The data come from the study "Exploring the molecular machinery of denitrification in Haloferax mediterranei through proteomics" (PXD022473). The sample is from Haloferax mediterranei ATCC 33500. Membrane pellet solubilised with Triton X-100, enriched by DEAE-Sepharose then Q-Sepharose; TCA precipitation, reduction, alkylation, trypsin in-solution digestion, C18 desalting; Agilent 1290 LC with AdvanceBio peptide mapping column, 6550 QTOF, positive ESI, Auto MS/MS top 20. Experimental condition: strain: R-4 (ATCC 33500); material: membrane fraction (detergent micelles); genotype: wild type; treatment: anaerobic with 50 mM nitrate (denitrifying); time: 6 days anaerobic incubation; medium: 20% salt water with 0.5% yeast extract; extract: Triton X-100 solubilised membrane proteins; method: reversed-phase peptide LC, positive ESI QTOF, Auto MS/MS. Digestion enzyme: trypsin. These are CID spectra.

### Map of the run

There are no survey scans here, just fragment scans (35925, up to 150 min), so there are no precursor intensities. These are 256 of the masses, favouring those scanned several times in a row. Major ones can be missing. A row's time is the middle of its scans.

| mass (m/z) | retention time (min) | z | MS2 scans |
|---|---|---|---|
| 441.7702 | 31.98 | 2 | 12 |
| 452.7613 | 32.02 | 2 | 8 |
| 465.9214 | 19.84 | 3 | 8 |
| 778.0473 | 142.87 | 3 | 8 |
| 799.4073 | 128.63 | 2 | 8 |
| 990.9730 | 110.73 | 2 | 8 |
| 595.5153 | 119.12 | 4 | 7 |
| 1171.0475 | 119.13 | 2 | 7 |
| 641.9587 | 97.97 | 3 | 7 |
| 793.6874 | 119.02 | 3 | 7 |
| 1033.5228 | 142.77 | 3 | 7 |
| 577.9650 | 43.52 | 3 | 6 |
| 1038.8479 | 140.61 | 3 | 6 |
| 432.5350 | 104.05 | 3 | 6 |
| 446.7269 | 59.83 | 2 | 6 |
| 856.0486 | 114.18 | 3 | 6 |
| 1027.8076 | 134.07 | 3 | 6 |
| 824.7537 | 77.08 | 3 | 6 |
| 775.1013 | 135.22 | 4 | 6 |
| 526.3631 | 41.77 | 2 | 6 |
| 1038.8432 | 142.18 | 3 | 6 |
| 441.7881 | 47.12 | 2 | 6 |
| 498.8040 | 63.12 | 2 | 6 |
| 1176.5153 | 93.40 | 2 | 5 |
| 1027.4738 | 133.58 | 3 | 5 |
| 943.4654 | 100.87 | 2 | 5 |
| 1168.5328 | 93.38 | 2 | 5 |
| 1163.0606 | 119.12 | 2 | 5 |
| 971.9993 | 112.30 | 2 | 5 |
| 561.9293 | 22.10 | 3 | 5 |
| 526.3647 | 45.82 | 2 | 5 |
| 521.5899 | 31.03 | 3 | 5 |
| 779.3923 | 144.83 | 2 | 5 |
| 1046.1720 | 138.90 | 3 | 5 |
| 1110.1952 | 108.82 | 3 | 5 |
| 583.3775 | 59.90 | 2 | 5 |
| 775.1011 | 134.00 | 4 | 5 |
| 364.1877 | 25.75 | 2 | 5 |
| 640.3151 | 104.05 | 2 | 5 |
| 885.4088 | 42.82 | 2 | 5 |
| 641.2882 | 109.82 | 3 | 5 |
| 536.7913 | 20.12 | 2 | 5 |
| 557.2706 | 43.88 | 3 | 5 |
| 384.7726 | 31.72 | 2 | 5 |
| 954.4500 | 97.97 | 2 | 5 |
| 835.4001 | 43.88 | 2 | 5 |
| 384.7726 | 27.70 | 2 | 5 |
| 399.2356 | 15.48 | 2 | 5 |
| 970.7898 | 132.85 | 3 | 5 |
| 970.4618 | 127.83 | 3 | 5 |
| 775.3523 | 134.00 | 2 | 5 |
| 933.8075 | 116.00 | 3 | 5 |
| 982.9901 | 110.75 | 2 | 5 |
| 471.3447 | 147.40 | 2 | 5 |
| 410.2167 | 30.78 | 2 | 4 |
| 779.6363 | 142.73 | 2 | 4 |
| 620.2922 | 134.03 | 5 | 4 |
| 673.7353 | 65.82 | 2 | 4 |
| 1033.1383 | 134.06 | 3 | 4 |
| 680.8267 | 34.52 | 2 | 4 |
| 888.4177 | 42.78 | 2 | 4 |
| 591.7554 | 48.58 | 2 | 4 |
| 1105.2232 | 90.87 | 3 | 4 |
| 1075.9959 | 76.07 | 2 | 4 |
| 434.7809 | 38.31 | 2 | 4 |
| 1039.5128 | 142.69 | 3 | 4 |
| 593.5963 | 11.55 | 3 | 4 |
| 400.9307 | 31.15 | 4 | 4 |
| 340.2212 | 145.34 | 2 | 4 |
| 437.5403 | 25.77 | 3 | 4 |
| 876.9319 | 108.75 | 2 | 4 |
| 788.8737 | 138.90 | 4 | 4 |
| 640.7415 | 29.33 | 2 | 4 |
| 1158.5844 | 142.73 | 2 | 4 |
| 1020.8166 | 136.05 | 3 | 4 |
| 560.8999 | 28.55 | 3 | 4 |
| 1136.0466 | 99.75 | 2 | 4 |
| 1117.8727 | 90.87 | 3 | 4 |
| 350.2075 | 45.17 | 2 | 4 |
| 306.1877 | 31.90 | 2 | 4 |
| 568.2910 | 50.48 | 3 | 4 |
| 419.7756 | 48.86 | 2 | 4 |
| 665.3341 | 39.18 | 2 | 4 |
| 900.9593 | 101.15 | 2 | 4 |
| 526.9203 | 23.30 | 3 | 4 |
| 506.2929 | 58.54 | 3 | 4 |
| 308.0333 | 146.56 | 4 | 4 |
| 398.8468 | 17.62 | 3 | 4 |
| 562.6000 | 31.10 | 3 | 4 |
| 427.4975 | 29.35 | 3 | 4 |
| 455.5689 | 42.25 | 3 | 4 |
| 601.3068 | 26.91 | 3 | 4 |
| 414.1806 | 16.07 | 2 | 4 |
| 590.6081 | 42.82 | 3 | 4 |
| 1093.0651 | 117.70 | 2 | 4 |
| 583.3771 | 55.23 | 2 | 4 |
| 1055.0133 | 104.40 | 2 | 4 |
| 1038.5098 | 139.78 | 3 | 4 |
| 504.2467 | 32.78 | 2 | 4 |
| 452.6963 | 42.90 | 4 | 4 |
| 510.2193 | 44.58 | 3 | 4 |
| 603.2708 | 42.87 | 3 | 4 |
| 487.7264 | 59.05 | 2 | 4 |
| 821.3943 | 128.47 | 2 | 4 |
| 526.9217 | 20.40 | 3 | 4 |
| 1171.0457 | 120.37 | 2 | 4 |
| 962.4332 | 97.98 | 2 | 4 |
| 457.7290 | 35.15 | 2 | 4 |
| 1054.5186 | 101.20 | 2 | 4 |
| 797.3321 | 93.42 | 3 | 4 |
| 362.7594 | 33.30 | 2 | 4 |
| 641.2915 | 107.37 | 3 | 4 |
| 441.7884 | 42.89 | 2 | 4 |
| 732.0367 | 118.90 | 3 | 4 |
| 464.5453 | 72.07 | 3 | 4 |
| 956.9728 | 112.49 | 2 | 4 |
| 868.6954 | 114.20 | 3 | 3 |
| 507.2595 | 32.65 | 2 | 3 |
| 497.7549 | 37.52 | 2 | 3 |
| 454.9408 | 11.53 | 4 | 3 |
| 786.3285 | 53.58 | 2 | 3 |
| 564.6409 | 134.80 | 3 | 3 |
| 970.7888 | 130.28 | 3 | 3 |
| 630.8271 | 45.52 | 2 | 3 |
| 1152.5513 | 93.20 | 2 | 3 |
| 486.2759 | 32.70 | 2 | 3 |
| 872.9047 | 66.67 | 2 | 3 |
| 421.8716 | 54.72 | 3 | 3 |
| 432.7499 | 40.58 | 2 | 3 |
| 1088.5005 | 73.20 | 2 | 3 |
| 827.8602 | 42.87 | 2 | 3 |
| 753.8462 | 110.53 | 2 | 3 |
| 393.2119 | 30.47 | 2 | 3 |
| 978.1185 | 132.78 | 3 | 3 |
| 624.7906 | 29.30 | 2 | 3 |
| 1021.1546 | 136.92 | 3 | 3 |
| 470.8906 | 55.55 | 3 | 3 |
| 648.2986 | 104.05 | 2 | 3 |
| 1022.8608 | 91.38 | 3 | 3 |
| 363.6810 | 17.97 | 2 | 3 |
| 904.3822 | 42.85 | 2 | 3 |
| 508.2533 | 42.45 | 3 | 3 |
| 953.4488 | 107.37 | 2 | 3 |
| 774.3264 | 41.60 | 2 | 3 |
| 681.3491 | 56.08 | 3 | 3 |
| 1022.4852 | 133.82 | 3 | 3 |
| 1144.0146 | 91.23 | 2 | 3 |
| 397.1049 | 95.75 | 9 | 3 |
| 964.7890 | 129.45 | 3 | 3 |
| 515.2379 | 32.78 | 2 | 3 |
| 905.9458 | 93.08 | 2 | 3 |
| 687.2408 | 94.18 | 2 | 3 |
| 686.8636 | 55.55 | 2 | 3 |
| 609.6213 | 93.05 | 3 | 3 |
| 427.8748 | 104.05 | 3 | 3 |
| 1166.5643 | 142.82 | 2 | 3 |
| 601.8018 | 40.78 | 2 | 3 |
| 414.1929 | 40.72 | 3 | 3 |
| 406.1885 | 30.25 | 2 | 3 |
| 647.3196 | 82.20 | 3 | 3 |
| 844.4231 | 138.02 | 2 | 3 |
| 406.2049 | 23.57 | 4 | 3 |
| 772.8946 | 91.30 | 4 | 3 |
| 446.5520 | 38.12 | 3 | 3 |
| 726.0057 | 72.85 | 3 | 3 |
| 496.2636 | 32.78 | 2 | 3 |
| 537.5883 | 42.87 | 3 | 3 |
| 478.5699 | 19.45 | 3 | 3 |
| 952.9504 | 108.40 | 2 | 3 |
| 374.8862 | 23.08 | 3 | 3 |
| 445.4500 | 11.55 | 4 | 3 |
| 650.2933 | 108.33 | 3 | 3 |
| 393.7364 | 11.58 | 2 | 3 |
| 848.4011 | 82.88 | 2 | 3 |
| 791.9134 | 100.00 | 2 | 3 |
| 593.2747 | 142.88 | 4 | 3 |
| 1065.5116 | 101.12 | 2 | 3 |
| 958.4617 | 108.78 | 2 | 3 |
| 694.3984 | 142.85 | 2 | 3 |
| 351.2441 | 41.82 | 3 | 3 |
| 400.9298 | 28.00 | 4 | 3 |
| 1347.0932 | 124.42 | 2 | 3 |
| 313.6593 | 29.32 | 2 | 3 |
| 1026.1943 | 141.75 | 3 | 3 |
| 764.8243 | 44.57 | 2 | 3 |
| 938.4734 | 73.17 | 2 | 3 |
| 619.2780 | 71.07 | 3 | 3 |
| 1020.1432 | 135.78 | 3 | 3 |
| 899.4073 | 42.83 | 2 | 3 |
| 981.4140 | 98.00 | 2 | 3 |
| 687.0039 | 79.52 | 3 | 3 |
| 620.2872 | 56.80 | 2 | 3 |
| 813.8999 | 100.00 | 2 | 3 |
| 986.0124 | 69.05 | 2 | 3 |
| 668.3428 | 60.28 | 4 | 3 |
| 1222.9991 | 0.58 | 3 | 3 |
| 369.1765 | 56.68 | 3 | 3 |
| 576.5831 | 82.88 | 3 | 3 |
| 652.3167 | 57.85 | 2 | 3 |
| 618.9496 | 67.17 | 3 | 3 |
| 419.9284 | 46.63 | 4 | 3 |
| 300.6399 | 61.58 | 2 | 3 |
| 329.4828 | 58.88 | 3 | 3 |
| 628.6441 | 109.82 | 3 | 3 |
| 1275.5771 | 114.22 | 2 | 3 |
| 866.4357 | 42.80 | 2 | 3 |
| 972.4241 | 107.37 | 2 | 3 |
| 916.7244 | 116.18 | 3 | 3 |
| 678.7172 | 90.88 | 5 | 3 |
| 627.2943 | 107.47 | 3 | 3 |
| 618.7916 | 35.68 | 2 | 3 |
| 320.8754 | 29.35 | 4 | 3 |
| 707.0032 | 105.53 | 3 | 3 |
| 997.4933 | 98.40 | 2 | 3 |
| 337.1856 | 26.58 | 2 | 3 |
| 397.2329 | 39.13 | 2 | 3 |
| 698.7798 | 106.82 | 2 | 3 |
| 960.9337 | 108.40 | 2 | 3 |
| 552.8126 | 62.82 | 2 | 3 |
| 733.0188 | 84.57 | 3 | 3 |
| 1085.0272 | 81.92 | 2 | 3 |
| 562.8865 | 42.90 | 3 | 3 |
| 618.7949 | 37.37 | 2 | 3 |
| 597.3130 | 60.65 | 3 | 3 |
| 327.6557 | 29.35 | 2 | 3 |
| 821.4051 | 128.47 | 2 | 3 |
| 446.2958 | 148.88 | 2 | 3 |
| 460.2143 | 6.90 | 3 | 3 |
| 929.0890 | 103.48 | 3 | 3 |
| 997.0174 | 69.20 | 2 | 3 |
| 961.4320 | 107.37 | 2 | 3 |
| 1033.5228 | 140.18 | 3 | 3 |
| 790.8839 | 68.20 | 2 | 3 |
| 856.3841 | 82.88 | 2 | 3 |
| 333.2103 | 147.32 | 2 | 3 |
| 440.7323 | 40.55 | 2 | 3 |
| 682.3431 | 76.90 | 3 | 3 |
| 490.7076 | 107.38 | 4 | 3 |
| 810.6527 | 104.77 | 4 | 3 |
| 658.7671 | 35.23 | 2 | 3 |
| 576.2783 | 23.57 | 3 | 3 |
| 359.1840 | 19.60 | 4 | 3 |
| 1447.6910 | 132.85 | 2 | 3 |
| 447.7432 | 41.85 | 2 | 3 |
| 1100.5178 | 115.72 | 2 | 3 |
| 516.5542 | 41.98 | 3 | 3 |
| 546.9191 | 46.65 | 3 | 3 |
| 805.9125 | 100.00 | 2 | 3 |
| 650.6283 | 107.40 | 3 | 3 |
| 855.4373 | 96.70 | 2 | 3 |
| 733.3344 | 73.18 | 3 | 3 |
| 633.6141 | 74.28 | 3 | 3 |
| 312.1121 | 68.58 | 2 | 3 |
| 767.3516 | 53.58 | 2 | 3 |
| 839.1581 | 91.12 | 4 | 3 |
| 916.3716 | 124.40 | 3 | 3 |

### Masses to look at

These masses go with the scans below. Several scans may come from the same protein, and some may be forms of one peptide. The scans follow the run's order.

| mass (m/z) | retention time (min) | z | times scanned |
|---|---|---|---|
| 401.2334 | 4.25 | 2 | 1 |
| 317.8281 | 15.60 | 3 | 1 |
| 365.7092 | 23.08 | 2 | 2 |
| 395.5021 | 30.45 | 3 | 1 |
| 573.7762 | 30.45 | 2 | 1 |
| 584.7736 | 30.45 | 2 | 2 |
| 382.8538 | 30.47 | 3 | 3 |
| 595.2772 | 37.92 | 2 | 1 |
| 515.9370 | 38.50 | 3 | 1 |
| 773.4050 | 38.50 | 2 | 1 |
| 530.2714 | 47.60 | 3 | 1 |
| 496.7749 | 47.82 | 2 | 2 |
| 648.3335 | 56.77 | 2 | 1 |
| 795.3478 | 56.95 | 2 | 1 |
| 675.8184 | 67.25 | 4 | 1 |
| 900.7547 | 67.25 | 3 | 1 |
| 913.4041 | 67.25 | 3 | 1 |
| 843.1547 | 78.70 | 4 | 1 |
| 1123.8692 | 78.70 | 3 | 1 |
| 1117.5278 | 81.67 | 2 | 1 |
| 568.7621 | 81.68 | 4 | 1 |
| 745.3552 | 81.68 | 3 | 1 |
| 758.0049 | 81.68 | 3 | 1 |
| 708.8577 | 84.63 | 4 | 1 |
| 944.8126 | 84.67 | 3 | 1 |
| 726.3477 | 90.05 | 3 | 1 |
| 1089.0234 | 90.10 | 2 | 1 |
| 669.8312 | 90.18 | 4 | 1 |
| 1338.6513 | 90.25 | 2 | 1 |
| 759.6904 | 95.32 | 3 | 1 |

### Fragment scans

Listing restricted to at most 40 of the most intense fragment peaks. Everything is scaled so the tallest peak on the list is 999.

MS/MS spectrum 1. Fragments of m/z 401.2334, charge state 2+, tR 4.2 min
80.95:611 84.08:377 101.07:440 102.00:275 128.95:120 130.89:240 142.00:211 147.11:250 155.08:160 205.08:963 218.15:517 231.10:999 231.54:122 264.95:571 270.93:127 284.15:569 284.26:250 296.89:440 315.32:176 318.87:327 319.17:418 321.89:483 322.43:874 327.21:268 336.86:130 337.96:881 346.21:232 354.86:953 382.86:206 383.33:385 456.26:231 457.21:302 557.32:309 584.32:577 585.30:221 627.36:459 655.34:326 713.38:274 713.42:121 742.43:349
Interpreted peaks: 147.11 y1 +K | 218.15 y2 +A | 346.21 y3 +Q | 327.21 b3 +RGI | 456.26 b4 +E | 584.32 b5 +Q | 655.34 b6 +A | 627.36 y6-H2O | 284.15 b5-NH3^2 | 319.17 b6-H2O^2 | 84.08 imm. K-NH3 | 101.07 imm. Q
Best match: RGIEQAK [85%]
Source protein: ABC transporter (HFX_1477, I3R4M5)

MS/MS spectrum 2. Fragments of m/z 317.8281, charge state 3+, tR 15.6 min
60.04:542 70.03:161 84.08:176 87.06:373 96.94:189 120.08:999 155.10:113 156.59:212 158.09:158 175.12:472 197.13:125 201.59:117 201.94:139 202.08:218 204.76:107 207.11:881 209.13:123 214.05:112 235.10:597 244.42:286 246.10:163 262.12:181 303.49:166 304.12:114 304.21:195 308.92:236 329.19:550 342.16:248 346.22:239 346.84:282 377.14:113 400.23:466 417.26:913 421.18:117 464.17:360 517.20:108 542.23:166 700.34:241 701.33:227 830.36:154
Interpreted peaks: 175.12 y1 +R | 346.22 y2 +K[Carbamyl] | 417.26 y3 +A | 209.13 y3^2 | 235.10 b2 +SF | 464.17 b4 +ND | 158.09 y1-NH3 | 329.19 y2-NH3 | 400.23 y3-NH3 | 700.34 y6-NH3 | 517.20 b5-H2O | 60.04 a1 | 207.11 a2 | 377.14 internal-FND | 87.06 imm. N | 120.08 imm. F
Best match: SFNDAAK[Carbamyl]R [90%]
Source protein: ABC transporter (HFX_1477, I3R4M5)

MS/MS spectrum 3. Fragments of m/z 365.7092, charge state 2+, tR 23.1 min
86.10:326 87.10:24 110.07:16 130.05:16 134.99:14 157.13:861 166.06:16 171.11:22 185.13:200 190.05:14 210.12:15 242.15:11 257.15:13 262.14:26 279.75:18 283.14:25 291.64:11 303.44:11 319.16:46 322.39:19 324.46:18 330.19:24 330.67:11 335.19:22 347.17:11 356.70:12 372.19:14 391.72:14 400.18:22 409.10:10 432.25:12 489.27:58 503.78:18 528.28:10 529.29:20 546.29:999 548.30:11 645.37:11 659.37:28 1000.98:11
Interpreted peaks: 262.14 y2 +DK | 319.16 y3 +G | 432.25 y4 +L | 489.27 y5 +G | 546.29 y6 +G | 659.37 y7 +L | 330.19 y7^2 | 185.13 b2 +AL | 242.15 b3 +G | 528.28 y6-H2O | 157.13 a2 | 356.70 p-H2O^2 | 171.11 internal-LG | 86.10 imm. L/I | 87.10 imm. L/I 13C
Best match: ALGGLGDK [99%]
Source protein: ABC transporter (HFX_1477, I3R4M5)

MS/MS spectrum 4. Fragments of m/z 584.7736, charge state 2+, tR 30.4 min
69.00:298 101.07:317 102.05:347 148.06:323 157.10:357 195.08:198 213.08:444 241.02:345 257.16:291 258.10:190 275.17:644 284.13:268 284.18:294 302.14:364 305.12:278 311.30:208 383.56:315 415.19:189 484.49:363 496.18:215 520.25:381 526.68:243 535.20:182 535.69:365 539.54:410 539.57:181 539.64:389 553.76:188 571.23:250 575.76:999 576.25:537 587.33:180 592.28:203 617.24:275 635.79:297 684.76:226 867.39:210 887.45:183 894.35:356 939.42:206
Interpreted peaks: none made
Best match: no confident match

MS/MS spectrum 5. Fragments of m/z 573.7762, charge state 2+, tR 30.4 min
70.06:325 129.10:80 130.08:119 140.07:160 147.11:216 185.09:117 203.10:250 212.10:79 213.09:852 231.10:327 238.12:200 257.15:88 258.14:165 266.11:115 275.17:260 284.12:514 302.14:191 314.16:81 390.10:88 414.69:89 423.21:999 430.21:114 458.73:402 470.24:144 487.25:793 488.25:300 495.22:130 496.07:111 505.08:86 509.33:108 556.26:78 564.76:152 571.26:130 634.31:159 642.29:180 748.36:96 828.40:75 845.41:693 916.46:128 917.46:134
Interpreted peaks: 147.11 y1 +K | 275.17 y2 +Q | 487.25 y4 +PD | 634.31 y5 +F | 748.36 y6 +N | 845.41 y7 +P | 423.21 y7^2 | 916.46 y8 +A | 458.73 y8^2 | 231.10 b2 +ET | 302.14 b3 +A | 129.10 y1-H2O | 258.14 y2-NH3 | 828.40 y7-NH3 | 414.69 y7-NH3^2 | 213.09 b2-H2O | 284.12 b3-H2O | 495.22 b5-H2O | 642.29 b6-H2O | 203.10 a2 | 564.76 p-H2O^2 | 212.10 internal-PN | 430.21 internal-APNF | 70.06 imm. P | 917.46 y8 13C
Best match: ETAPNFPDQK [99%]
Source protein: ABC transporter (HFX_1477, I3R4M5)

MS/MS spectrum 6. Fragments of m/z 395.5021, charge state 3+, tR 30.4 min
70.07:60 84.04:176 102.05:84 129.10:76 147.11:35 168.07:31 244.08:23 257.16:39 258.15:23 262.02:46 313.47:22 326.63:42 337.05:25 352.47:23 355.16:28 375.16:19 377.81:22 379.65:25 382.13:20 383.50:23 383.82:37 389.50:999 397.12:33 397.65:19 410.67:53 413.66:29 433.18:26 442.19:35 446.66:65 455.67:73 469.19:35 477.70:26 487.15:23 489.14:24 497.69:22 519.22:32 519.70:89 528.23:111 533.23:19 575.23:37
Interpreted peaks: none made
Best match: unassigned

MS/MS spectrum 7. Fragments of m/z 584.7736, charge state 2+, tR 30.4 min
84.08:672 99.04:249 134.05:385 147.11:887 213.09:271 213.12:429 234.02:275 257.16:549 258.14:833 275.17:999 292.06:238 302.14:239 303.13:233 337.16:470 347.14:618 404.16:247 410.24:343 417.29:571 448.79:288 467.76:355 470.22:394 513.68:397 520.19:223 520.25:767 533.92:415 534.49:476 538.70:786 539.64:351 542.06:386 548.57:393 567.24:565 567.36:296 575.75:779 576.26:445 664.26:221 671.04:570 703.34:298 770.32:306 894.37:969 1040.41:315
Interpreted peaks: none made
Best match: none found

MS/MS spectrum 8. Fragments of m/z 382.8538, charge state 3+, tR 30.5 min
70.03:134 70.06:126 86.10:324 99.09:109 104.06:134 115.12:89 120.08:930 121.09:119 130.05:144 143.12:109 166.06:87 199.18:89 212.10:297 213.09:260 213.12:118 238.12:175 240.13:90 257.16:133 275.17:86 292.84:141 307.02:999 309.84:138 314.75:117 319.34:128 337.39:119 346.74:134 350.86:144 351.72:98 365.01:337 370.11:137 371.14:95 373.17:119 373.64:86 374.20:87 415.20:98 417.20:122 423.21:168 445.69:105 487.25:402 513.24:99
The same neutral mass as scan 5, at another charge and at about the same time. The peaks in common include scan 5's y2, y4 and y7^2.
Interpreted peaks: 275.17 y2 +QK | 487.25 y4 +PD | 423.21 y7^2 +PNF | 513.24 b5 | 257.16 y2-H2O | 373.17 y3-NH3 | 213.09 b2-H2O | 70.06 imm. P | 120.08 imm. F
Best match: ETAPNFPDQK [90%]
Source protein: ABC transporter (HFX_1477, I3R4M5)

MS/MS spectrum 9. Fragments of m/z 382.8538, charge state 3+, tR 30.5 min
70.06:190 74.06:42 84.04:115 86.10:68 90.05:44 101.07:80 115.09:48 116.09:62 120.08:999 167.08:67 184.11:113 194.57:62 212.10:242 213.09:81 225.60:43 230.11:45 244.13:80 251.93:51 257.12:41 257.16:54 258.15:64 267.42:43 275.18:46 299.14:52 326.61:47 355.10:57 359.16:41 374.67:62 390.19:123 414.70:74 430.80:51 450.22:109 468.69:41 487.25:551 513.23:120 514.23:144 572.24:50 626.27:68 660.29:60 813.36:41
Interpreted peaks: 74.06 y1^2 +K | 275.18 y2 +Q | 390.19 y3 +D | 487.25 y4 +P | 244.13 y4^2 | 513.23 b5 | 660.29 b6 +F | 258.15 y2-NH3 | 414.70 y7-NH3^2 | 450.22 y8-NH3^2 | 213.09 b2-H2O | 184.11 internal-PN-CO | 212.10 internal-PN | 70.06 imm. P | 84.04 imm. E-H2O | 120.08 imm. F
Best match: ETAPNFPDQK [98%]
Source protein: ABC transporter (HFX_1477, I3R4M5)

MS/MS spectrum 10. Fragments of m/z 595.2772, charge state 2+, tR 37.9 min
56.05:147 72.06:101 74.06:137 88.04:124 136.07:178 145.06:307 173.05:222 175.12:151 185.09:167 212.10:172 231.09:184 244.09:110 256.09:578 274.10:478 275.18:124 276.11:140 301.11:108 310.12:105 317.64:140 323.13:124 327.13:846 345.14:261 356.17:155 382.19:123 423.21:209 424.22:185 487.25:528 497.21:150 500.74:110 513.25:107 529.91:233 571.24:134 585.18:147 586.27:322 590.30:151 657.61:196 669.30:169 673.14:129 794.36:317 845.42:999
Against scan 5, this peptide measures about 43.00 Da heavier. The peaks in common include scan 5's y2, y4, y7 and y7^2. Moved by the same mass: that scan's b2 to 274.10, b3 to 345.14.
Interpreted peaks: 275.18 y2 +QK | 487.25 y4 +PD | 845.42 y7 +PNF | 423.21 y7^2 | 173.05 b1 +[Carbamyl]-E | 274.10 b2 +T | 345.14 b3 +A | 500.74 y9-NH3^2 | 256.09 b2-H2O | 327.13 b3-H2O | 145.06 a1 | 586.27 p-H2O^2 | 212.10 internal-PN | 74.06 imm. T
Best match: [Carbamyl]-ETAPNFPDQK [90%]
Source protein: ABC transporter (HFX_1477, I3R4M5)

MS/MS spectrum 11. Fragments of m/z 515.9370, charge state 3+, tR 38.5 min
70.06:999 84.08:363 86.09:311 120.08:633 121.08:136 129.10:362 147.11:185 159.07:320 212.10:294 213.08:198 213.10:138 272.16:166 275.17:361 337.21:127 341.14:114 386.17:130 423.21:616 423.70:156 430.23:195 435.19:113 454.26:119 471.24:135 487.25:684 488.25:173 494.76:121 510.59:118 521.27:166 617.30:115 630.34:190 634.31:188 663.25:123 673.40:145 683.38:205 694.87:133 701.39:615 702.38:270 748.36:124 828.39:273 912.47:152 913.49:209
Relative to scan 8, this peptide measures about 399.25 Da heavier. The peaks in common include that scan's y2, y4 and y7^2. Shifted by that mass: scan 8's b5 to 912.47 (b9 here).
Interpreted peaks: 147.11 y1 +K | 275.17 y2 +Q | 487.25 y4 +PD | 634.31 y5 +F | 748.36 y6 +N | 423.21 y7^2 +P | 272.16 b3 +SAL | 630.34 b6 +KET | 701.39 b7 +A | 912.47 b9 +PN | 129.10 y1-H2O | 617.30 y5-NH3 | 828.39 y7-NH3 | 683.38 b7-H2O | 521.27 b10-H2O^2 | 212.10 internal-PN | 430.23 internal-KETA | 70.06 imm. P | 84.08 imm. K-NH3 | 86.09 imm. L/I | 120.08 imm. F | 121.08 imm. F 13C
Best match: SALKETAPNFPDQK [99%]
Source protein: ABC transporter (HFX_1477, I3R4M5)

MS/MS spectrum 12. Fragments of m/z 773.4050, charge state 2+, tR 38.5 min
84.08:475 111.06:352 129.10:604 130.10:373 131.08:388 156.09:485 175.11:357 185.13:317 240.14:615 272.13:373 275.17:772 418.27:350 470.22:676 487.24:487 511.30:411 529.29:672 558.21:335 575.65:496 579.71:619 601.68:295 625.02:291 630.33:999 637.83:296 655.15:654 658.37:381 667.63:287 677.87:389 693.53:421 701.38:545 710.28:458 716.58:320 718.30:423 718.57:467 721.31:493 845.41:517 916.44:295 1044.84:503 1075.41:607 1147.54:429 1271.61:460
Against scan 5, this peptide measures about 399.26 Da heavier. Shared peaks include that scan's y2, y7 and y8. Shifted by that mass: that scan's b3 to 701.38 (b7 here).
Interpreted peaks: 275.17 y2 +QK | 845.41 y7 | 916.44 y8 +A | 529.29 b5 | 701.38 b7 +TA | 1271.61 b12 | 129.10 y1-H2O | 470.22 y4-NH3 | 131.08 a2 | 84.08 imm. K-NH3
Best match: SALKETAPNFPDQK [90%]
Source protein: ABC transporter (HFX_1477, I3R4M5)

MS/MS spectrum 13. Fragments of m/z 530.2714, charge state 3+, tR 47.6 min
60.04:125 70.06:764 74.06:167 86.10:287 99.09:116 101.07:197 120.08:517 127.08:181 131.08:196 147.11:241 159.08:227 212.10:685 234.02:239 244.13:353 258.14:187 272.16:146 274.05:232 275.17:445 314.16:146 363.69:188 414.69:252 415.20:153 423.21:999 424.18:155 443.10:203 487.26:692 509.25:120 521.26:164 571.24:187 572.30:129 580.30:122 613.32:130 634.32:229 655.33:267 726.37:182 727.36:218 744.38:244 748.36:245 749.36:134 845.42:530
Against scan 12, the neutral mass is about 43.00 Da heavier. The peaks in common include scan 12's y2 and y7. Shifted by that mass: scan 12's b5 to 572.30, b7 to 744.38.
Interpreted peaks: 147.11 y1 +K | 275.17 y2 +Q | 487.26 y4 +PD | 244.13 y4^2 | 634.32 y5 +F | 748.36 y6 +N | 845.42 y7 +P | 423.21 y7^2 | 509.25 y9^2 +TA | 272.16 b3 +SAL | 572.30 b5 +K[Carbamyl]E | 744.38 b7 +TA | 655.33 b6-H2O | 726.37 b7-H2O | 727.36 b7-NH3 | 363.69 b7-H2O^2 | 212.10 internal-PN | 70.06 imm. P | 86.10 imm. L/I | 101.07 imm. Q | 120.08 imm. F
Best match: SALK[Carbamyl]ETAPNFPDQK [85%]
Source protein: ABC transporter (HFX_1477, I3R4M5)

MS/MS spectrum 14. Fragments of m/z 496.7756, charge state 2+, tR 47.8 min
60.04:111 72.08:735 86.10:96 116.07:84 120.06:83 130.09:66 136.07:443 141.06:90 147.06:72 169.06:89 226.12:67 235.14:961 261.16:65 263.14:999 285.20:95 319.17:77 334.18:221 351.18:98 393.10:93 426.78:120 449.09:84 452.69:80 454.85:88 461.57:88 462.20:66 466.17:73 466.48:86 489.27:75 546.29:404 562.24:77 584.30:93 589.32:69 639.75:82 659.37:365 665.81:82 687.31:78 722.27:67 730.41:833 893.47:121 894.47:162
Against scan 3, this peptide measures about 262.13 Da heavier. The peaks in common include that scan's y5, y6 and y7.
Interpreted peaks: 489.27 y5 | 546.29 y6 +G | 659.37 y7 +L | 730.41 y8 +A | 893.47 y9 +Y | 263.14 b2 +VY | 334.18 b3 +A | 235.14 a2 | 72.08 imm. V | 86.10 imm. L/I | 136.07 imm. Y
Best match: VYALGGLGDK [99%]
Source protein: ABC transporter (HFX_1477, I3R4M5)

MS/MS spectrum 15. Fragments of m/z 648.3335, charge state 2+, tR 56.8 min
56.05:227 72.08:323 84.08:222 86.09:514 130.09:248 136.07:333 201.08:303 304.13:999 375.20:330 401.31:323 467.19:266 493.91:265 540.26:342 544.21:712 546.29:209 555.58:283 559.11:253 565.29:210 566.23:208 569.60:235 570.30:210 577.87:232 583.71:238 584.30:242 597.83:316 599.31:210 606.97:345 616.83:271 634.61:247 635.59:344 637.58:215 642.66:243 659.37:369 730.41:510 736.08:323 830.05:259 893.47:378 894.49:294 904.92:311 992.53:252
Relative to scan 14, the neutral mass is about 303.12 Da heavier. Recurring here: that scan's y6, y7, y8 and y9.
Interpreted peaks: 546.29 y6 | 659.37 y7 +L | 730.41 y8 +A | 893.47 y9 +Y | 992.53 y10 +V | 570.30 y11^2 +M[Oxidation] | 304.13 b3 +VGM[Oxidation] | 130.09 y1-NH3 | 467.19 internal-GM[Oxidation]VY | 72.08 imm. V | 86.09 imm. L/I | 136.07 imm. Y
Best match: VGM[Oxidation]VYALGGLGDK [90%]
Source protein: ABC transporter (HFX_1477, I3R4M5)

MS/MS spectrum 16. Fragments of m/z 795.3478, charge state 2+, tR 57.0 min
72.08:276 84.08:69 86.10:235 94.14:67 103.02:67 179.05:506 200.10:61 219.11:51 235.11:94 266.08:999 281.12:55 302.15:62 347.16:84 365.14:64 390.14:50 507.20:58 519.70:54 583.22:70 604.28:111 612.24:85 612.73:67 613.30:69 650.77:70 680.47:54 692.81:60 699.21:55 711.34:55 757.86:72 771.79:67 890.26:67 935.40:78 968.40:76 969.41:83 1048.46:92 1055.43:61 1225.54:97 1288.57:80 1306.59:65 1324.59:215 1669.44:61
Interpreted peaks: 179.05 y1 +C[Carbamidomethyl] | 266.08 y2 +S | 968.40 y8 | 1055.43 y9 +S | 219.11 b2 +FA | 1225.54 b11 | 1324.59 b12 +V | 1306.59 b12-H2O | 72.08 imm. V | 86.10 imm. L/I | 969.41 y8 13C
Best match: FAQSTSPDYDLVSC[Carbamidomethyl] [85%]
Source protein: ABC transporter (HFX_1477, I3R4M5)

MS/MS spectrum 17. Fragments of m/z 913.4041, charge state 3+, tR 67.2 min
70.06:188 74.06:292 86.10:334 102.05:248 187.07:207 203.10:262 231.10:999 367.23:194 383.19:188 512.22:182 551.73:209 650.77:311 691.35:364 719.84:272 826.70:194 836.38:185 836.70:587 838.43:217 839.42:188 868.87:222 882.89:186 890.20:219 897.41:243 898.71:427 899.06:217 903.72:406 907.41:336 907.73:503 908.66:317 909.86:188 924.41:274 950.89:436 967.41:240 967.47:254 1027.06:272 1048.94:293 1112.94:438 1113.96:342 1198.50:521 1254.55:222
Interpreted peaks: 691.35 y5 | 838.43 y6 +F | 967.47 y7 +E | 719.84 y12^2 | 1254.55 y21^2 | 231.10 b2 +TE | 383.19 b4-H2O | 74.06 a1 | 907.41 p-H2O^3 | 907.73 p-NH3^3 | 70.06 imm. P | 86.10 imm. L/I
Best match: TELGIEYQEAQPSASEEFPQYQR, carrying a calcium ion in place of two protons (+37.947 Da) at an undetermined site [40%]
Source protein: ABC transporter (HFX_1477, I3R4M5), if the peptide is right

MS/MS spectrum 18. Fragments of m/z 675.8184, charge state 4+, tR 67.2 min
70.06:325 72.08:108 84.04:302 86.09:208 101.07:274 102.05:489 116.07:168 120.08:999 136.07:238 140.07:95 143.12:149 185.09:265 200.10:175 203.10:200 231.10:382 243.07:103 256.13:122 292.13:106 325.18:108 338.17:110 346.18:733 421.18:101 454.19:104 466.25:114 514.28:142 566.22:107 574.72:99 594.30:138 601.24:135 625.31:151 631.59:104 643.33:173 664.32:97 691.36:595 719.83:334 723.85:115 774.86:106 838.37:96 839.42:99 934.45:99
Interpreted peaks: 466.25 y3 +YQR | 594.30 y4 +Q | 691.36 y5 +P | 346.18 y5^2 | 719.83 y12^2 | 231.10 b2 +TE | 514.28 b5 +LGI | 643.33 b6 +E | 934.45 b8 +YQ | 774.86 y13-H2O^2 | 625.31 b6-H2O | 203.10 a2 | 185.09 internal-PS | 200.10 internal-AQ | 256.13 internal-PSA | 70.06 imm. P | 84.04 imm. E-H2O | 86.09 imm. L/I | 101.07 imm. Q | 102.05 imm. E | 120.08 imm. F | 136.07 imm. Y
Best match: TELGIEYQEAQPSASEEFPQYQR [90%]
Source protein: ABC transporter (HFX_1477, I3R4M5)

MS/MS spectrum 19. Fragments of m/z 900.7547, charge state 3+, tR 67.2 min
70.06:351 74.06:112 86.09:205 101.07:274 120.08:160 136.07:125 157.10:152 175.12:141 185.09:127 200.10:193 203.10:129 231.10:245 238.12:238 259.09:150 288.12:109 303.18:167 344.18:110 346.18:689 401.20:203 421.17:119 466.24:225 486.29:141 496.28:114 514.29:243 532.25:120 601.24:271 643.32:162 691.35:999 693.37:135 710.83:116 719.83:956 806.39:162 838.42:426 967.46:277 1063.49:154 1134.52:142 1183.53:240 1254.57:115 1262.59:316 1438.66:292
The same neutral mass as scan 18, in a different charge state and at about the same time. Shared peaks include scan 18's b2, b5, b6, y3, y5, y5^2 and y12^2.
Interpreted peaks: 303.18 y2 +QR | 466.24 y3 +Y | 691.35 y5 +PQ | 346.18 y5^2 | 838.42 y6 +F | 967.46 y7 +E | 1183.53 y9 +SE | 1254.57 y10 +A | 1438.66 y12 +PS | 719.83 y12^2 | 231.10 b2 +TE | 344.18 b3 +L | 401.20 b4 +G | 514.29 b5 +I | 643.32 b6 +E | 806.39 b7 +Y | 1063.49 b9 +QE | 1134.52 b10 +A | 1262.59 b11 +Q | 710.83 y12-H2O^2 | 496.28 b5-H2O | 203.10 a2 | 486.29 a5 | 157.10 internal-PS-CO | 185.09 internal-PS | 200.10 internal-AQ | 259.09 internal-EE | 288.12 internal-ASE | 421.17 internal-EYQ | 601.24 internal-PSASEE | 70.06 imm. P | 86.09 imm. L/I | 101.07 imm. Q | 120.08 imm. F
Best match: TELGIEYQEAQPSASEEFPQYQR [99%]
Source protein: ABC transporter (HFX_1477, I3R4M5)

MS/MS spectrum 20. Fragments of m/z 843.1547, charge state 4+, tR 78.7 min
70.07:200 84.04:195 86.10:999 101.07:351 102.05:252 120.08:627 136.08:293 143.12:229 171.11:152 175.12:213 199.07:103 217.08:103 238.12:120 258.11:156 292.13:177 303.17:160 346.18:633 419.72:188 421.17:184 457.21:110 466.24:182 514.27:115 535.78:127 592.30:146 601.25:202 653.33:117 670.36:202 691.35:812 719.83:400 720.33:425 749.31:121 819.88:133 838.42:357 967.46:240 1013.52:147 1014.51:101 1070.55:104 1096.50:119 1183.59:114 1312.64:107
Interpreted peaks: 175.12 y1 +R | 303.17 y2 +Q | 466.24 y3 +Y | 691.35 y5 +PQ | 346.18 y5^2 | 838.42 y6 +F | 419.72 y6^2 | 967.46 y7 +E | 1096.50 y8 +E | 719.83 y12^2 | 171.11 b2 +GI | 670.36 b6 | 1013.52 b9 +TEL | 1070.55 b10 +G | 535.78 b10^2 | 653.33 b6-NH3 | 143.12 a2 | 199.07 internal-SE-H2O | 217.08 internal-SE | 258.11 internal-EQ | 421.17 internal-EYQ | 457.21 internal-QEAQ | 601.25 internal-PSASEE | 70.07 imm. P | 84.04 imm. E-H2O | 86.10 imm. L/I | 101.07 imm. Q | 102.05 imm. E | 120.08 imm. F | 136.08 imm. Y | 720.33 y12^2 13C
Best match: GIEQAK[Carbamyl]TELGIEYQEAQPSASEEFPQYQR [35%]
Source protein: ABC transporter (HFX_1477, I3R4M5), if the peptide is right

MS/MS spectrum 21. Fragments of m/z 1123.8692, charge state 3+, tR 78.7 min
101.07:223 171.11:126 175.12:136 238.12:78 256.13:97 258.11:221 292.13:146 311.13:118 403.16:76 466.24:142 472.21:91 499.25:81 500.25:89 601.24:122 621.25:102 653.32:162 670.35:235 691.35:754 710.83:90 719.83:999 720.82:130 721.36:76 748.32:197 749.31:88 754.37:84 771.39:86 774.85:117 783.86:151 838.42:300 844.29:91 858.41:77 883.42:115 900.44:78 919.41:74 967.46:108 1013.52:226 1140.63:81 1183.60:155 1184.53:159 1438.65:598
Interpreted peaks: 175.12 y1 +R | 466.24 y3 +YQ | 691.35 y5 +PQ | 838.42 y6 +F | 967.46 y7 +E | 1438.65 y12 | 719.83 y12^2 | 783.86 y13^2 +Q | 171.11 b2 +GI | 499.25 b5 +EQA | 670.35 b6 +K[Carbamyl] | 771.39 b7 +T | 900.44 b8 +E | 1013.52 b9 +L | 710.83 y12-H2O^2 | 774.85 y13-H2O^2 | 653.32 b6-NH3 | 754.37 b7-NH3 | 883.42 b8-NH3 | 858.41 b15-NH3^2 | 256.13 internal-PSA | 258.11 internal-EQ | 292.13 internal-YQ | 601.24 internal-PSASEE | 101.07 imm. Q
Best match: GIEQAK[Carbamyl]TELGIEYQEAQPSASEEFPQYQR [40%]
Source protein: ABC transporter (HFX_1477, I3R4M5), if the peptide is right

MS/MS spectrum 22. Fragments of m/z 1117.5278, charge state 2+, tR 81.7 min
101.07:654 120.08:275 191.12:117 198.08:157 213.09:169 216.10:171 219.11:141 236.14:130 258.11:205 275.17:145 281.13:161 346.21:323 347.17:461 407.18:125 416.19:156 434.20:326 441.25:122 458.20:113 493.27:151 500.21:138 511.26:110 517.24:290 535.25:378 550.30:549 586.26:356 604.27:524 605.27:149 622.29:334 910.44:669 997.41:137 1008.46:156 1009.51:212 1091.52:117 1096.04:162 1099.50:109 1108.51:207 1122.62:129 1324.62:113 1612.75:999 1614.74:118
Compared with scan 16, this peptide measures about 644.36 Da heavier. Shared peaks include scan 16's b2 and b12. Shifted by that mass: that scan's y2 to 910.44 (y8 here), y8 to 1612.75 (y14 here).
Interpreted peaks: 275.17 y2 +QK | 346.21 y3 +A | 493.27 y4 +F | 550.30 y5 +G | 910.44 y8 +SC[Carbamidomethyl]I | 1009.51 y9 +V | 1122.62 y10 +L | 1612.75 y14 | 1008.46 y18^2 | 219.11 b2 +FA | 347.17 b3 +Q | 434.20 b4 +S | 535.25 b5 +T | 622.29 b6 +S | 997.41 b9 +PDY | 1324.62 b12 +DLV | 416.19 b4-H2O | 517.24 b5-H2O | 604.27 b6-H2O | 605.27 b6-NH3 | 191.12 a2 | 1108.51 p-H2O^2 | 198.08 internal-QS-H2O | 216.10 internal-QS | 101.07 imm. Q | 120.08 imm. F
Best match: FAQSTSPDYDLVSC[Carbamidomethyl]IGFAQK [99%]
Source protein: ABC transporter (HFX_1477, I3R4M5)

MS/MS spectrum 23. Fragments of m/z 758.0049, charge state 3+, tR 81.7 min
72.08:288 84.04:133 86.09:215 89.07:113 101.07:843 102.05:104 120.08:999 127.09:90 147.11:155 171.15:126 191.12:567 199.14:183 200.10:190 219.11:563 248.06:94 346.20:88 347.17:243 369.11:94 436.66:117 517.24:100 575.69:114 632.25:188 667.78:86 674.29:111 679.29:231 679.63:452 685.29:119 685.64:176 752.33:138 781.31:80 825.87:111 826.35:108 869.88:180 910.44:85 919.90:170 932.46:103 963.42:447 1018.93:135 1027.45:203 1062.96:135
Interpreted peaks: 147.11 y1 +K | 346.20 y3 +AQ | 910.44 y8 | 825.87 y14^2 | 919.90 y16^2 +TS | 963.42 y17^2 +S | 1027.45 y18^2 +Q | 685.29 y18^3 | 1062.96 y19^2 +A | 219.11 b2 +FA | 347.17 b3 +Q | 1018.93 y18-NH3^2 | 517.24 b5-H2O | 191.12 a2 | 752.33 p-NH3^3 | 200.10 internal-AQ | 72.08 imm. V | 86.09 imm. L/I | 101.07 imm. Q | 120.08 imm. F
Best match: FAQSTSPDYDLVSC[Carbamidomethyl]IGFAQK plus a calcium ion in place of two protons (+37.947 Da), site not determined [40%]
Source protein: ABC transporter (HFX_1477, I3R4M5), if the peptide is right

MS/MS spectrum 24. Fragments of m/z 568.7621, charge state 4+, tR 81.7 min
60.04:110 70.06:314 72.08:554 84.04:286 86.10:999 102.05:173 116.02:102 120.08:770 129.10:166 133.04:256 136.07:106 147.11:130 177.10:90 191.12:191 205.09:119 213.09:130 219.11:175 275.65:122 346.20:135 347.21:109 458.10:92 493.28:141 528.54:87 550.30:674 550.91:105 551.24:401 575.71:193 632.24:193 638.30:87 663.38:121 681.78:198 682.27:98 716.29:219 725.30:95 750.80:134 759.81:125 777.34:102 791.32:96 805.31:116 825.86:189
Interpreted peaks: 147.11 y1 +K | 346.20 y3 +AQ | 493.28 y4 +F | 550.30 y5 +G | 275.65 y5^2 | 663.38 y6 +I | 638.30 y11^2 | 777.34 y13^2 +DY | 825.86 y14^2 +P | 219.11 b2 +FA | 191.12 a2 | 205.09 internal-GF | 213.09 internal-PD | 60.04 imm. S | 70.06 imm. P | 72.08 imm. V | 84.04 imm. Q-NH3 | 86.10 imm. L/I | 120.08 imm. F | 133.04 imm. C(cam) | 136.07 imm. Y
Best match: FAQSTSPDYDLVSC[Carbamidomethyl]IGFAQK with a potassium ion in place of a proton (+37.956 Da) (unlocalised) [40%]
Source protein: ABC transporter (HFX_1477, I3R4M5), if the peptide is right

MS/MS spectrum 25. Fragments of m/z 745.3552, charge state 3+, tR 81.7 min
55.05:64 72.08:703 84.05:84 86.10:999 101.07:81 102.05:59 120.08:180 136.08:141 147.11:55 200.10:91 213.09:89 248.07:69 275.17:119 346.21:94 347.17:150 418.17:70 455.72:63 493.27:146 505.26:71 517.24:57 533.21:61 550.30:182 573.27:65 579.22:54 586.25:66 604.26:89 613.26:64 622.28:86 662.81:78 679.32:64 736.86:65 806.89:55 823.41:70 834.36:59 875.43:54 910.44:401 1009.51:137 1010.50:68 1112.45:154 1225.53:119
Same neutral mass as scan 22, in a different charge state and at about the same time. Recurring here: scan 22's b3, b6, y2, y3, y4, y5, y8 and y9.
Interpreted peaks: 147.11 y1 +K | 275.17 y2 +Q | 346.21 y3 +A | 493.27 y4 +F | 550.30 y5 +G | 823.41 y7 +C[Carbamidomethyl]I | 910.44 y8 +S | 455.72 y8^2 | 1009.51 y9 +V | 505.26 y9^2 | 806.89 y14^2 | 347.17 b3 +FAQ | 622.28 b6 +STS | 834.36 b8 +PD | 1112.45 b10 +YD | 1225.53 b11 +L | 517.24 b5-H2O | 604.26 b6-H2O | 200.10 internal-AQ | 213.09 internal-PD | 248.07 internal-SC[Carbamidomethyl] | 72.08 imm. V | 84.05 imm. Q-NH3 | 86.10 imm. L/I | 120.08 imm. F | 136.08 imm. Y
Best match: FAQSTSPDYDLVSC[Carbamidomethyl]IGFAQK [99%]
Source protein: ABC transporter (HFX_1477, I3R4M5)

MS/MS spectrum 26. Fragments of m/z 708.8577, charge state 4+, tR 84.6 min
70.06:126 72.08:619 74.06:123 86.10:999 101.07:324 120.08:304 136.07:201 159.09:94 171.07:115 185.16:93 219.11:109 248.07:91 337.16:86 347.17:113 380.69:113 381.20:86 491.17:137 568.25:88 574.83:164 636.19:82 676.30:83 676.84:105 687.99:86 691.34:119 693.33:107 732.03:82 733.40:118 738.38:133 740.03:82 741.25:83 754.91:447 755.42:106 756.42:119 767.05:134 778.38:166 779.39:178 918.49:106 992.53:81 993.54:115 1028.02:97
Interpreted peaks: none made
Best match: no confident match

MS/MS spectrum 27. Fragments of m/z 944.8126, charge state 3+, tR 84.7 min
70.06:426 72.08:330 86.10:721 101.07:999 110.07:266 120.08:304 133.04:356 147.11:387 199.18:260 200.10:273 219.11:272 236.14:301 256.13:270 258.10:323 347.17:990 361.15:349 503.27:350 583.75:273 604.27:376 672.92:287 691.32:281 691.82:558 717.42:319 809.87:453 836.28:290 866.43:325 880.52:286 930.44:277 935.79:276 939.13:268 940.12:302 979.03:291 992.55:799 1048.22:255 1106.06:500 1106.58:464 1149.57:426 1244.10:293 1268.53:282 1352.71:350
Interpreted peaks: 717.42 y6 | 992.55 y9 +GFA | 1352.71 y12 +SC[Carbamidomethyl]I | 503.27 b4 | 691.32 b12^2 | 939.13 p-NH3^3 | 347.17 internal-FAQ | 361.15 internal-SC[Carbamidomethyl]I | 70.06 imm. P | 72.08 imm. V | 86.10 imm. L/I | 101.07 imm. Q | 120.08 imm. F | 133.04 imm. C(cam)
Best match: RFAQSTSPDYDLVSC[Carbamidomethyl]IGFAQKSALK[Carbamyl] [20%] / RFAQSTSPDYDLVSC[Carbamidomethyl]IGFAQK[Carbamyl]SALK [15%]
The peaks do not settle the modification site.
Source protein: ABC transporter (HFX_1477, I3R4M5), if the peptide is right

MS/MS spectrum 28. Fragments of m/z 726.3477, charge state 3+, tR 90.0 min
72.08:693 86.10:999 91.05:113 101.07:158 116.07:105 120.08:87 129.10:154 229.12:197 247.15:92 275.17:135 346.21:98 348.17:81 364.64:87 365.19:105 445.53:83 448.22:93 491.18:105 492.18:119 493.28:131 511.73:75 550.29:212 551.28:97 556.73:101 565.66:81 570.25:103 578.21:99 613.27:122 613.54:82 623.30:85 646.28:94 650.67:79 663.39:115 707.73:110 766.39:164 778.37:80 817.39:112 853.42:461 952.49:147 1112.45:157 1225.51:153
Relative to scan 22, the neutral mass is about 57.02 Da lighter. The peaks in common include that scan's y2, y3, y4 and y5. Shifted by that mass: that scan's y8 to 853.42, y9 to 952.49.
Interpreted peaks: 275.17 y2 +QK | 346.21 y3 +A | 493.28 y4 +F | 550.29 y5 +G | 663.39 y6 +I | 766.39 y7 +C | 853.42 y8 +S | 952.49 y9 +V | 778.37 y14^2 | 1112.45 b10 | 129.10 y1-H2O | 491.18 internal-PDYD | 72.08 imm. V | 86.10 imm. L/I | 101.07 imm. Q | 120.08 imm. F
Best match: FAQSTSPDYDLVSCIGFAQK [99%]
Source protein: ABC transporter (HFX_1477, I3R4M5)

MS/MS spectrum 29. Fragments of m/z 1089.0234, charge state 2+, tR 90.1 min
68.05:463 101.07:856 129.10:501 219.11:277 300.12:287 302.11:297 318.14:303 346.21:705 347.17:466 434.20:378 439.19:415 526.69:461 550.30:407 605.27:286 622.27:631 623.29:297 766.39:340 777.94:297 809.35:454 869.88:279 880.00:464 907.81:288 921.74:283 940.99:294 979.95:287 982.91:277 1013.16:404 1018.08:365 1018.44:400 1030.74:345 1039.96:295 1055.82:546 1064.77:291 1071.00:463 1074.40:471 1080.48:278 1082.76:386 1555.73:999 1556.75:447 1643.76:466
Same neutral mass as scan 28, at another charge and at about the same time. Shared peaks include that scan's y3, y5 and y7.
Interpreted peaks: 346.21 y3 +AQK | 550.30 y5 +GF | 766.39 y7 +CI | 1555.73 y14 | 979.95 y18^2 | 219.11 b2 +FA | 347.17 b3 +Q | 434.20 b4 +S | 622.27 b6 +TS | 1080.48 p-NH3^2 | 300.12 internal-SPD | 101.07 imm. Q
Best match: FAQSTSPDYDLVSCIGFAQK [65%]
Source protein: ABC transporter (HFX_1477, I3R4M5), if the peptide is right

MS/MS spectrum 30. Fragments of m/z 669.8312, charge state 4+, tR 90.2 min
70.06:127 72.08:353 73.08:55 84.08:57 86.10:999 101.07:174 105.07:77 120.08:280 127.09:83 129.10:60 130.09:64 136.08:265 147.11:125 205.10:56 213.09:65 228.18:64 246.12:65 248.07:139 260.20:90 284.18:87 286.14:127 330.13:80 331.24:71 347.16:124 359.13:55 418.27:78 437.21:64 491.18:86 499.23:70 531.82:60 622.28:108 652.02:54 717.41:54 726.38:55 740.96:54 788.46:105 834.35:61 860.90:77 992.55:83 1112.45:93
Compared with scan 25, this peptide measures about 442.25 Da heavier. Shared peaks include that scan's b3, b6, b8, b10 and y1. Moved by the same mass, divided by the ion's charge: that scan's y2 to 717.41 (y6 here), y3 to 788.46 (y7 here), y5 to 992.55 (y9 here), y9^2 to 726.38 (y13^2 here).
Interpreted peaks: 147.11 y1 +K | 260.20 y2 +L | 331.24 y3 +A | 418.27 y4 +S | 717.41 y6 +QK[Carbamyl] | 788.46 y7 +A | 992.55 y9 +GF | 726.38 y13^2 | 347.16 b3 +FAQ | 622.28 b6 +STS | 834.35 b8 +PD | 1112.45 b10 +YD | 130.09 y1-NH3 | 205.10 internal-GF | 213.09 internal-PD | 248.07 internal-SC[Carbamidomethyl] | 491.18 internal-PDYD | 70.06 imm. P | 72.08 imm. V | 84.08 imm. K-NH3 | 86.10 imm. L/I | 101.07 imm. Q | 120.08 imm. F | 136.08 imm. Y
Best match: FAQSTSPDYDLVSC[Carbamidomethyl]IGFAQK[Carbamyl]SALK [90%]
Source protein: ABC transporter (HFX_1477, I3R4M5)

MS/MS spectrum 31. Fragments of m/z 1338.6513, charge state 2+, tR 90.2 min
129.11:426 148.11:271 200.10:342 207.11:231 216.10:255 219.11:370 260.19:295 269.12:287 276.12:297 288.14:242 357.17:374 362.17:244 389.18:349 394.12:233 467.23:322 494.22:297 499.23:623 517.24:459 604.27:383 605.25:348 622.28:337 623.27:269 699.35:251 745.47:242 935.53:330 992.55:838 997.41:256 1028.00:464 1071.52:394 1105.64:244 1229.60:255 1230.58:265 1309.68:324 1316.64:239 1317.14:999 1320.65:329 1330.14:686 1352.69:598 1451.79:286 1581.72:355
Interpreted peaks: 935.53 y8 | 992.55 y9 +G | 1105.64 y10 +I | 1352.69 y12 +SC[Carbamidomethyl] | 1451.79 y13 +V | 1028.00 y18^2 | 1071.52 y19^2 +S | 1229.60 y22^2 +QST | 219.11 b2 +FA | 622.28 b6 | 997.41 b9 +PDY | 517.24 b5-H2O | 604.27 b6-H2O | 605.25 b6-NH3 | 1330.14 p-NH3^2 | 200.10 internal-AQ | 216.10 internal-QS | 276.12 internal-STS | 394.12 internal-DYD
Best match: FAQSTSPDYDLVSC[Carbamidomethyl]IGFAQKSALK[Carbamyl] [15%] / FAQSTSPDYDLVSC[Carbamidomethyl]IGFAQK[Carbamyl]SALK [10%]
The peaks do not settle the modification site.
Source protein: ABC transporter (HFX_1477, I3R4M5), if the peptide is right

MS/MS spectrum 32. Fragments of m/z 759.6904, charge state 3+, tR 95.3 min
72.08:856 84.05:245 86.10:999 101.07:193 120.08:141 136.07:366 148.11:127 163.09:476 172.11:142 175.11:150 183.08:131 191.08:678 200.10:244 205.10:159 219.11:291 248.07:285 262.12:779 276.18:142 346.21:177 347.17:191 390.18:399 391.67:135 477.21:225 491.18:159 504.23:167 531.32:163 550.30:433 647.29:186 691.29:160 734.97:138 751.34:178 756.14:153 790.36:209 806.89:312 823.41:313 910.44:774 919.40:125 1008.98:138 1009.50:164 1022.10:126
Against scan 25, the neutral mass is about 43.01 Da heavier. Shared peaks include that scan's y3, y5, y7, y8, y9 and y14^2. Shifted by that mass: that scan's b3 to 390.18.
Interpreted peaks: 346.21 y3 +AQK | 550.30 y5 +GF | 823.41 y7 +C[Carbamidomethyl]I | 910.44 y8 +S | 1009.50 y9 +V | 806.89 y14^2 | 191.08 b1 +[Carbamyl]-F | 262.12 b2 +A | 390.18 b3 +Q | 477.21 b4 +S | 647.29 b6-H2O | 163.09 a1 | 200.10 internal-AQ | 205.10 internal-GF | 219.11 internal-FA | 491.18 internal-PDYD | 72.08 imm. V | 84.05 imm. Q-NH3 | 86.10 imm. L/I | 101.07 imm. Q | 120.08 imm. F | 136.07 imm. Y
Best match: [Carbamyl]-FAQSTSPDYDLVSC[Carbamidomethyl]IGFAQK [90%]
Source protein: ABC transporter (HFX_1477, I3R4M5)

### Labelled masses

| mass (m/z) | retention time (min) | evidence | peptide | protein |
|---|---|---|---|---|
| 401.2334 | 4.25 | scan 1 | RGIEQAK | ABC transporter (I3R4M5) |
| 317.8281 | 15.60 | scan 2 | SFNDAAK[Carbamyl]R | ABC transporter (I3R4M5) |
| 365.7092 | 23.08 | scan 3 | ALGGLGDK | ABC transporter (I3R4M5) |
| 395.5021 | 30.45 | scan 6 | unassigned | - |
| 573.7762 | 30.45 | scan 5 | ETAPNFPDQK | ABC transporter (I3R4M5) |
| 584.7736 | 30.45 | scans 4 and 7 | unassigned | - |
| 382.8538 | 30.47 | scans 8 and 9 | ETAPNFPDQK | ABC transporter (I3R4M5) |
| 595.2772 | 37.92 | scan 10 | [Carbamyl]-ETAPNFPDQK | ABC transporter (I3R4M5) |
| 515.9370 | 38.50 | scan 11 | SALKETAPNFPDQK | ABC transporter (I3R4M5) |
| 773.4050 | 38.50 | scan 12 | SALKETAPNFPDQK | ABC transporter (I3R4M5) |
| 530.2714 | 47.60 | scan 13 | SALK[Carbamyl]ETAPNFPDQK | ABC transporter (I3R4M5) |
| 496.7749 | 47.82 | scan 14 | VYALGGLGDK | ABC transporter (I3R4M5) |
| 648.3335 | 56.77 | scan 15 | VGM[Oxidation]VYALGGLGDK | ABC transporter (I3R4M5) |
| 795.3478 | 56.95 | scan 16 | FAQSTSPDYDLVSC[Carbamidomethyl] | ABC transporter (I3R4M5) |
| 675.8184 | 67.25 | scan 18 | TELGIEYQEAQPSASEEFPQYQR | ABC transporter (I3R4M5) |
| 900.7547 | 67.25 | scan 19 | TELGIEYQEAQPSASEEFPQYQR | ABC transporter (I3R4M5) |
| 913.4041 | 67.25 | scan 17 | TELGIEYQEAQPSASEEFPQYQR and a calcium ion in place of two protons (+37.947 Da), position not fixed by the fragments (only a guess) | ABC transporter (I3R4M5), if the peptide is right |
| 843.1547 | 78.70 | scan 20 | GIEQAK[Carbamyl]TELGIEYQEAQPSASEEFPQYQR (only a guess) | ABC transporter (I3R4M5), if the peptide is right |
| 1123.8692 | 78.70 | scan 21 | GIEQAK[Carbamyl]TELGIEYQEAQPSASEEFPQYQR (only a guess) | ABC transporter (I3R4M5), if the peptide is right |
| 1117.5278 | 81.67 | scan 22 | FAQSTSPDYDLVSC[Carbamidomethyl]IGFAQK | ABC transporter (I3R4M5) |
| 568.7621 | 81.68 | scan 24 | FAQSTSPDYDLVSC[Carbamidomethyl]IGFAQK with a potassium ion in place of a proton (+37.956 Da) (unlocalised) (only a guess) | ABC transporter (I3R4M5), if the peptide is right |
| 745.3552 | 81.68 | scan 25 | FAQSTSPDYDLVSC[Carbamidomethyl]IGFAQK | ABC transporter (I3R4M5) |
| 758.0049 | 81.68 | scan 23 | FAQSTSPDYDLVSC[Carbamidomethyl]IGFAQK, carrying a calcium ion in place of two protons (+37.947 Da) at an undetermined site (only a guess) | ABC transporter (I3R4M5), if the peptide is right |
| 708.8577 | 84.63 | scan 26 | unassigned | - |
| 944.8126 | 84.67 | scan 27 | RFAQSTSPDYDLVSC[Carbamidomethyl]IGFAQKSALK[Carbamyl] (only a guess) | ABC transporter (I3R4M5), if the peptide is right |
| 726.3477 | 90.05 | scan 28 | FAQSTSPDYDLVSCIGFAQK | ABC transporter (I3R4M5) |
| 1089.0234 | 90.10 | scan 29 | FAQSTSPDYDLVSCIGFAQK (uncertain) | ABC transporter (I3R4M5), if the peptide is right |
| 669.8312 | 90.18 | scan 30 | FAQSTSPDYDLVSC[Carbamidomethyl]IGFAQK[Carbamyl]SALK | ABC transporter (I3R4M5) |
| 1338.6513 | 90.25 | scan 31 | FAQSTSPDYDLVSC[Carbamidomethyl]IGFAQKSALK[Carbamyl] (only a guess) | ABC transporter (I3R4M5), if the peptide is right |
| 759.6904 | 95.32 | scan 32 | [Carbamyl]-FAQSTSPDYDLVSC[Carbamidomethyl]IGFAQK | ABC transporter (I3R4M5) |

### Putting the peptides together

- Scans 1, 2, 3, 5, 8, 9, 10, 11, 12, 13, 14, 15, 16, 18, 19, 22, 25, 28, 30 and 32: 11 peptides of ABC transporter (HFX_1477, I3R4M5). These scans cover residues 58-107 and 109-142 of its 374 residues. Scans 17, 20, 21, 23, 24, 27, 29 and 31 may belong here too.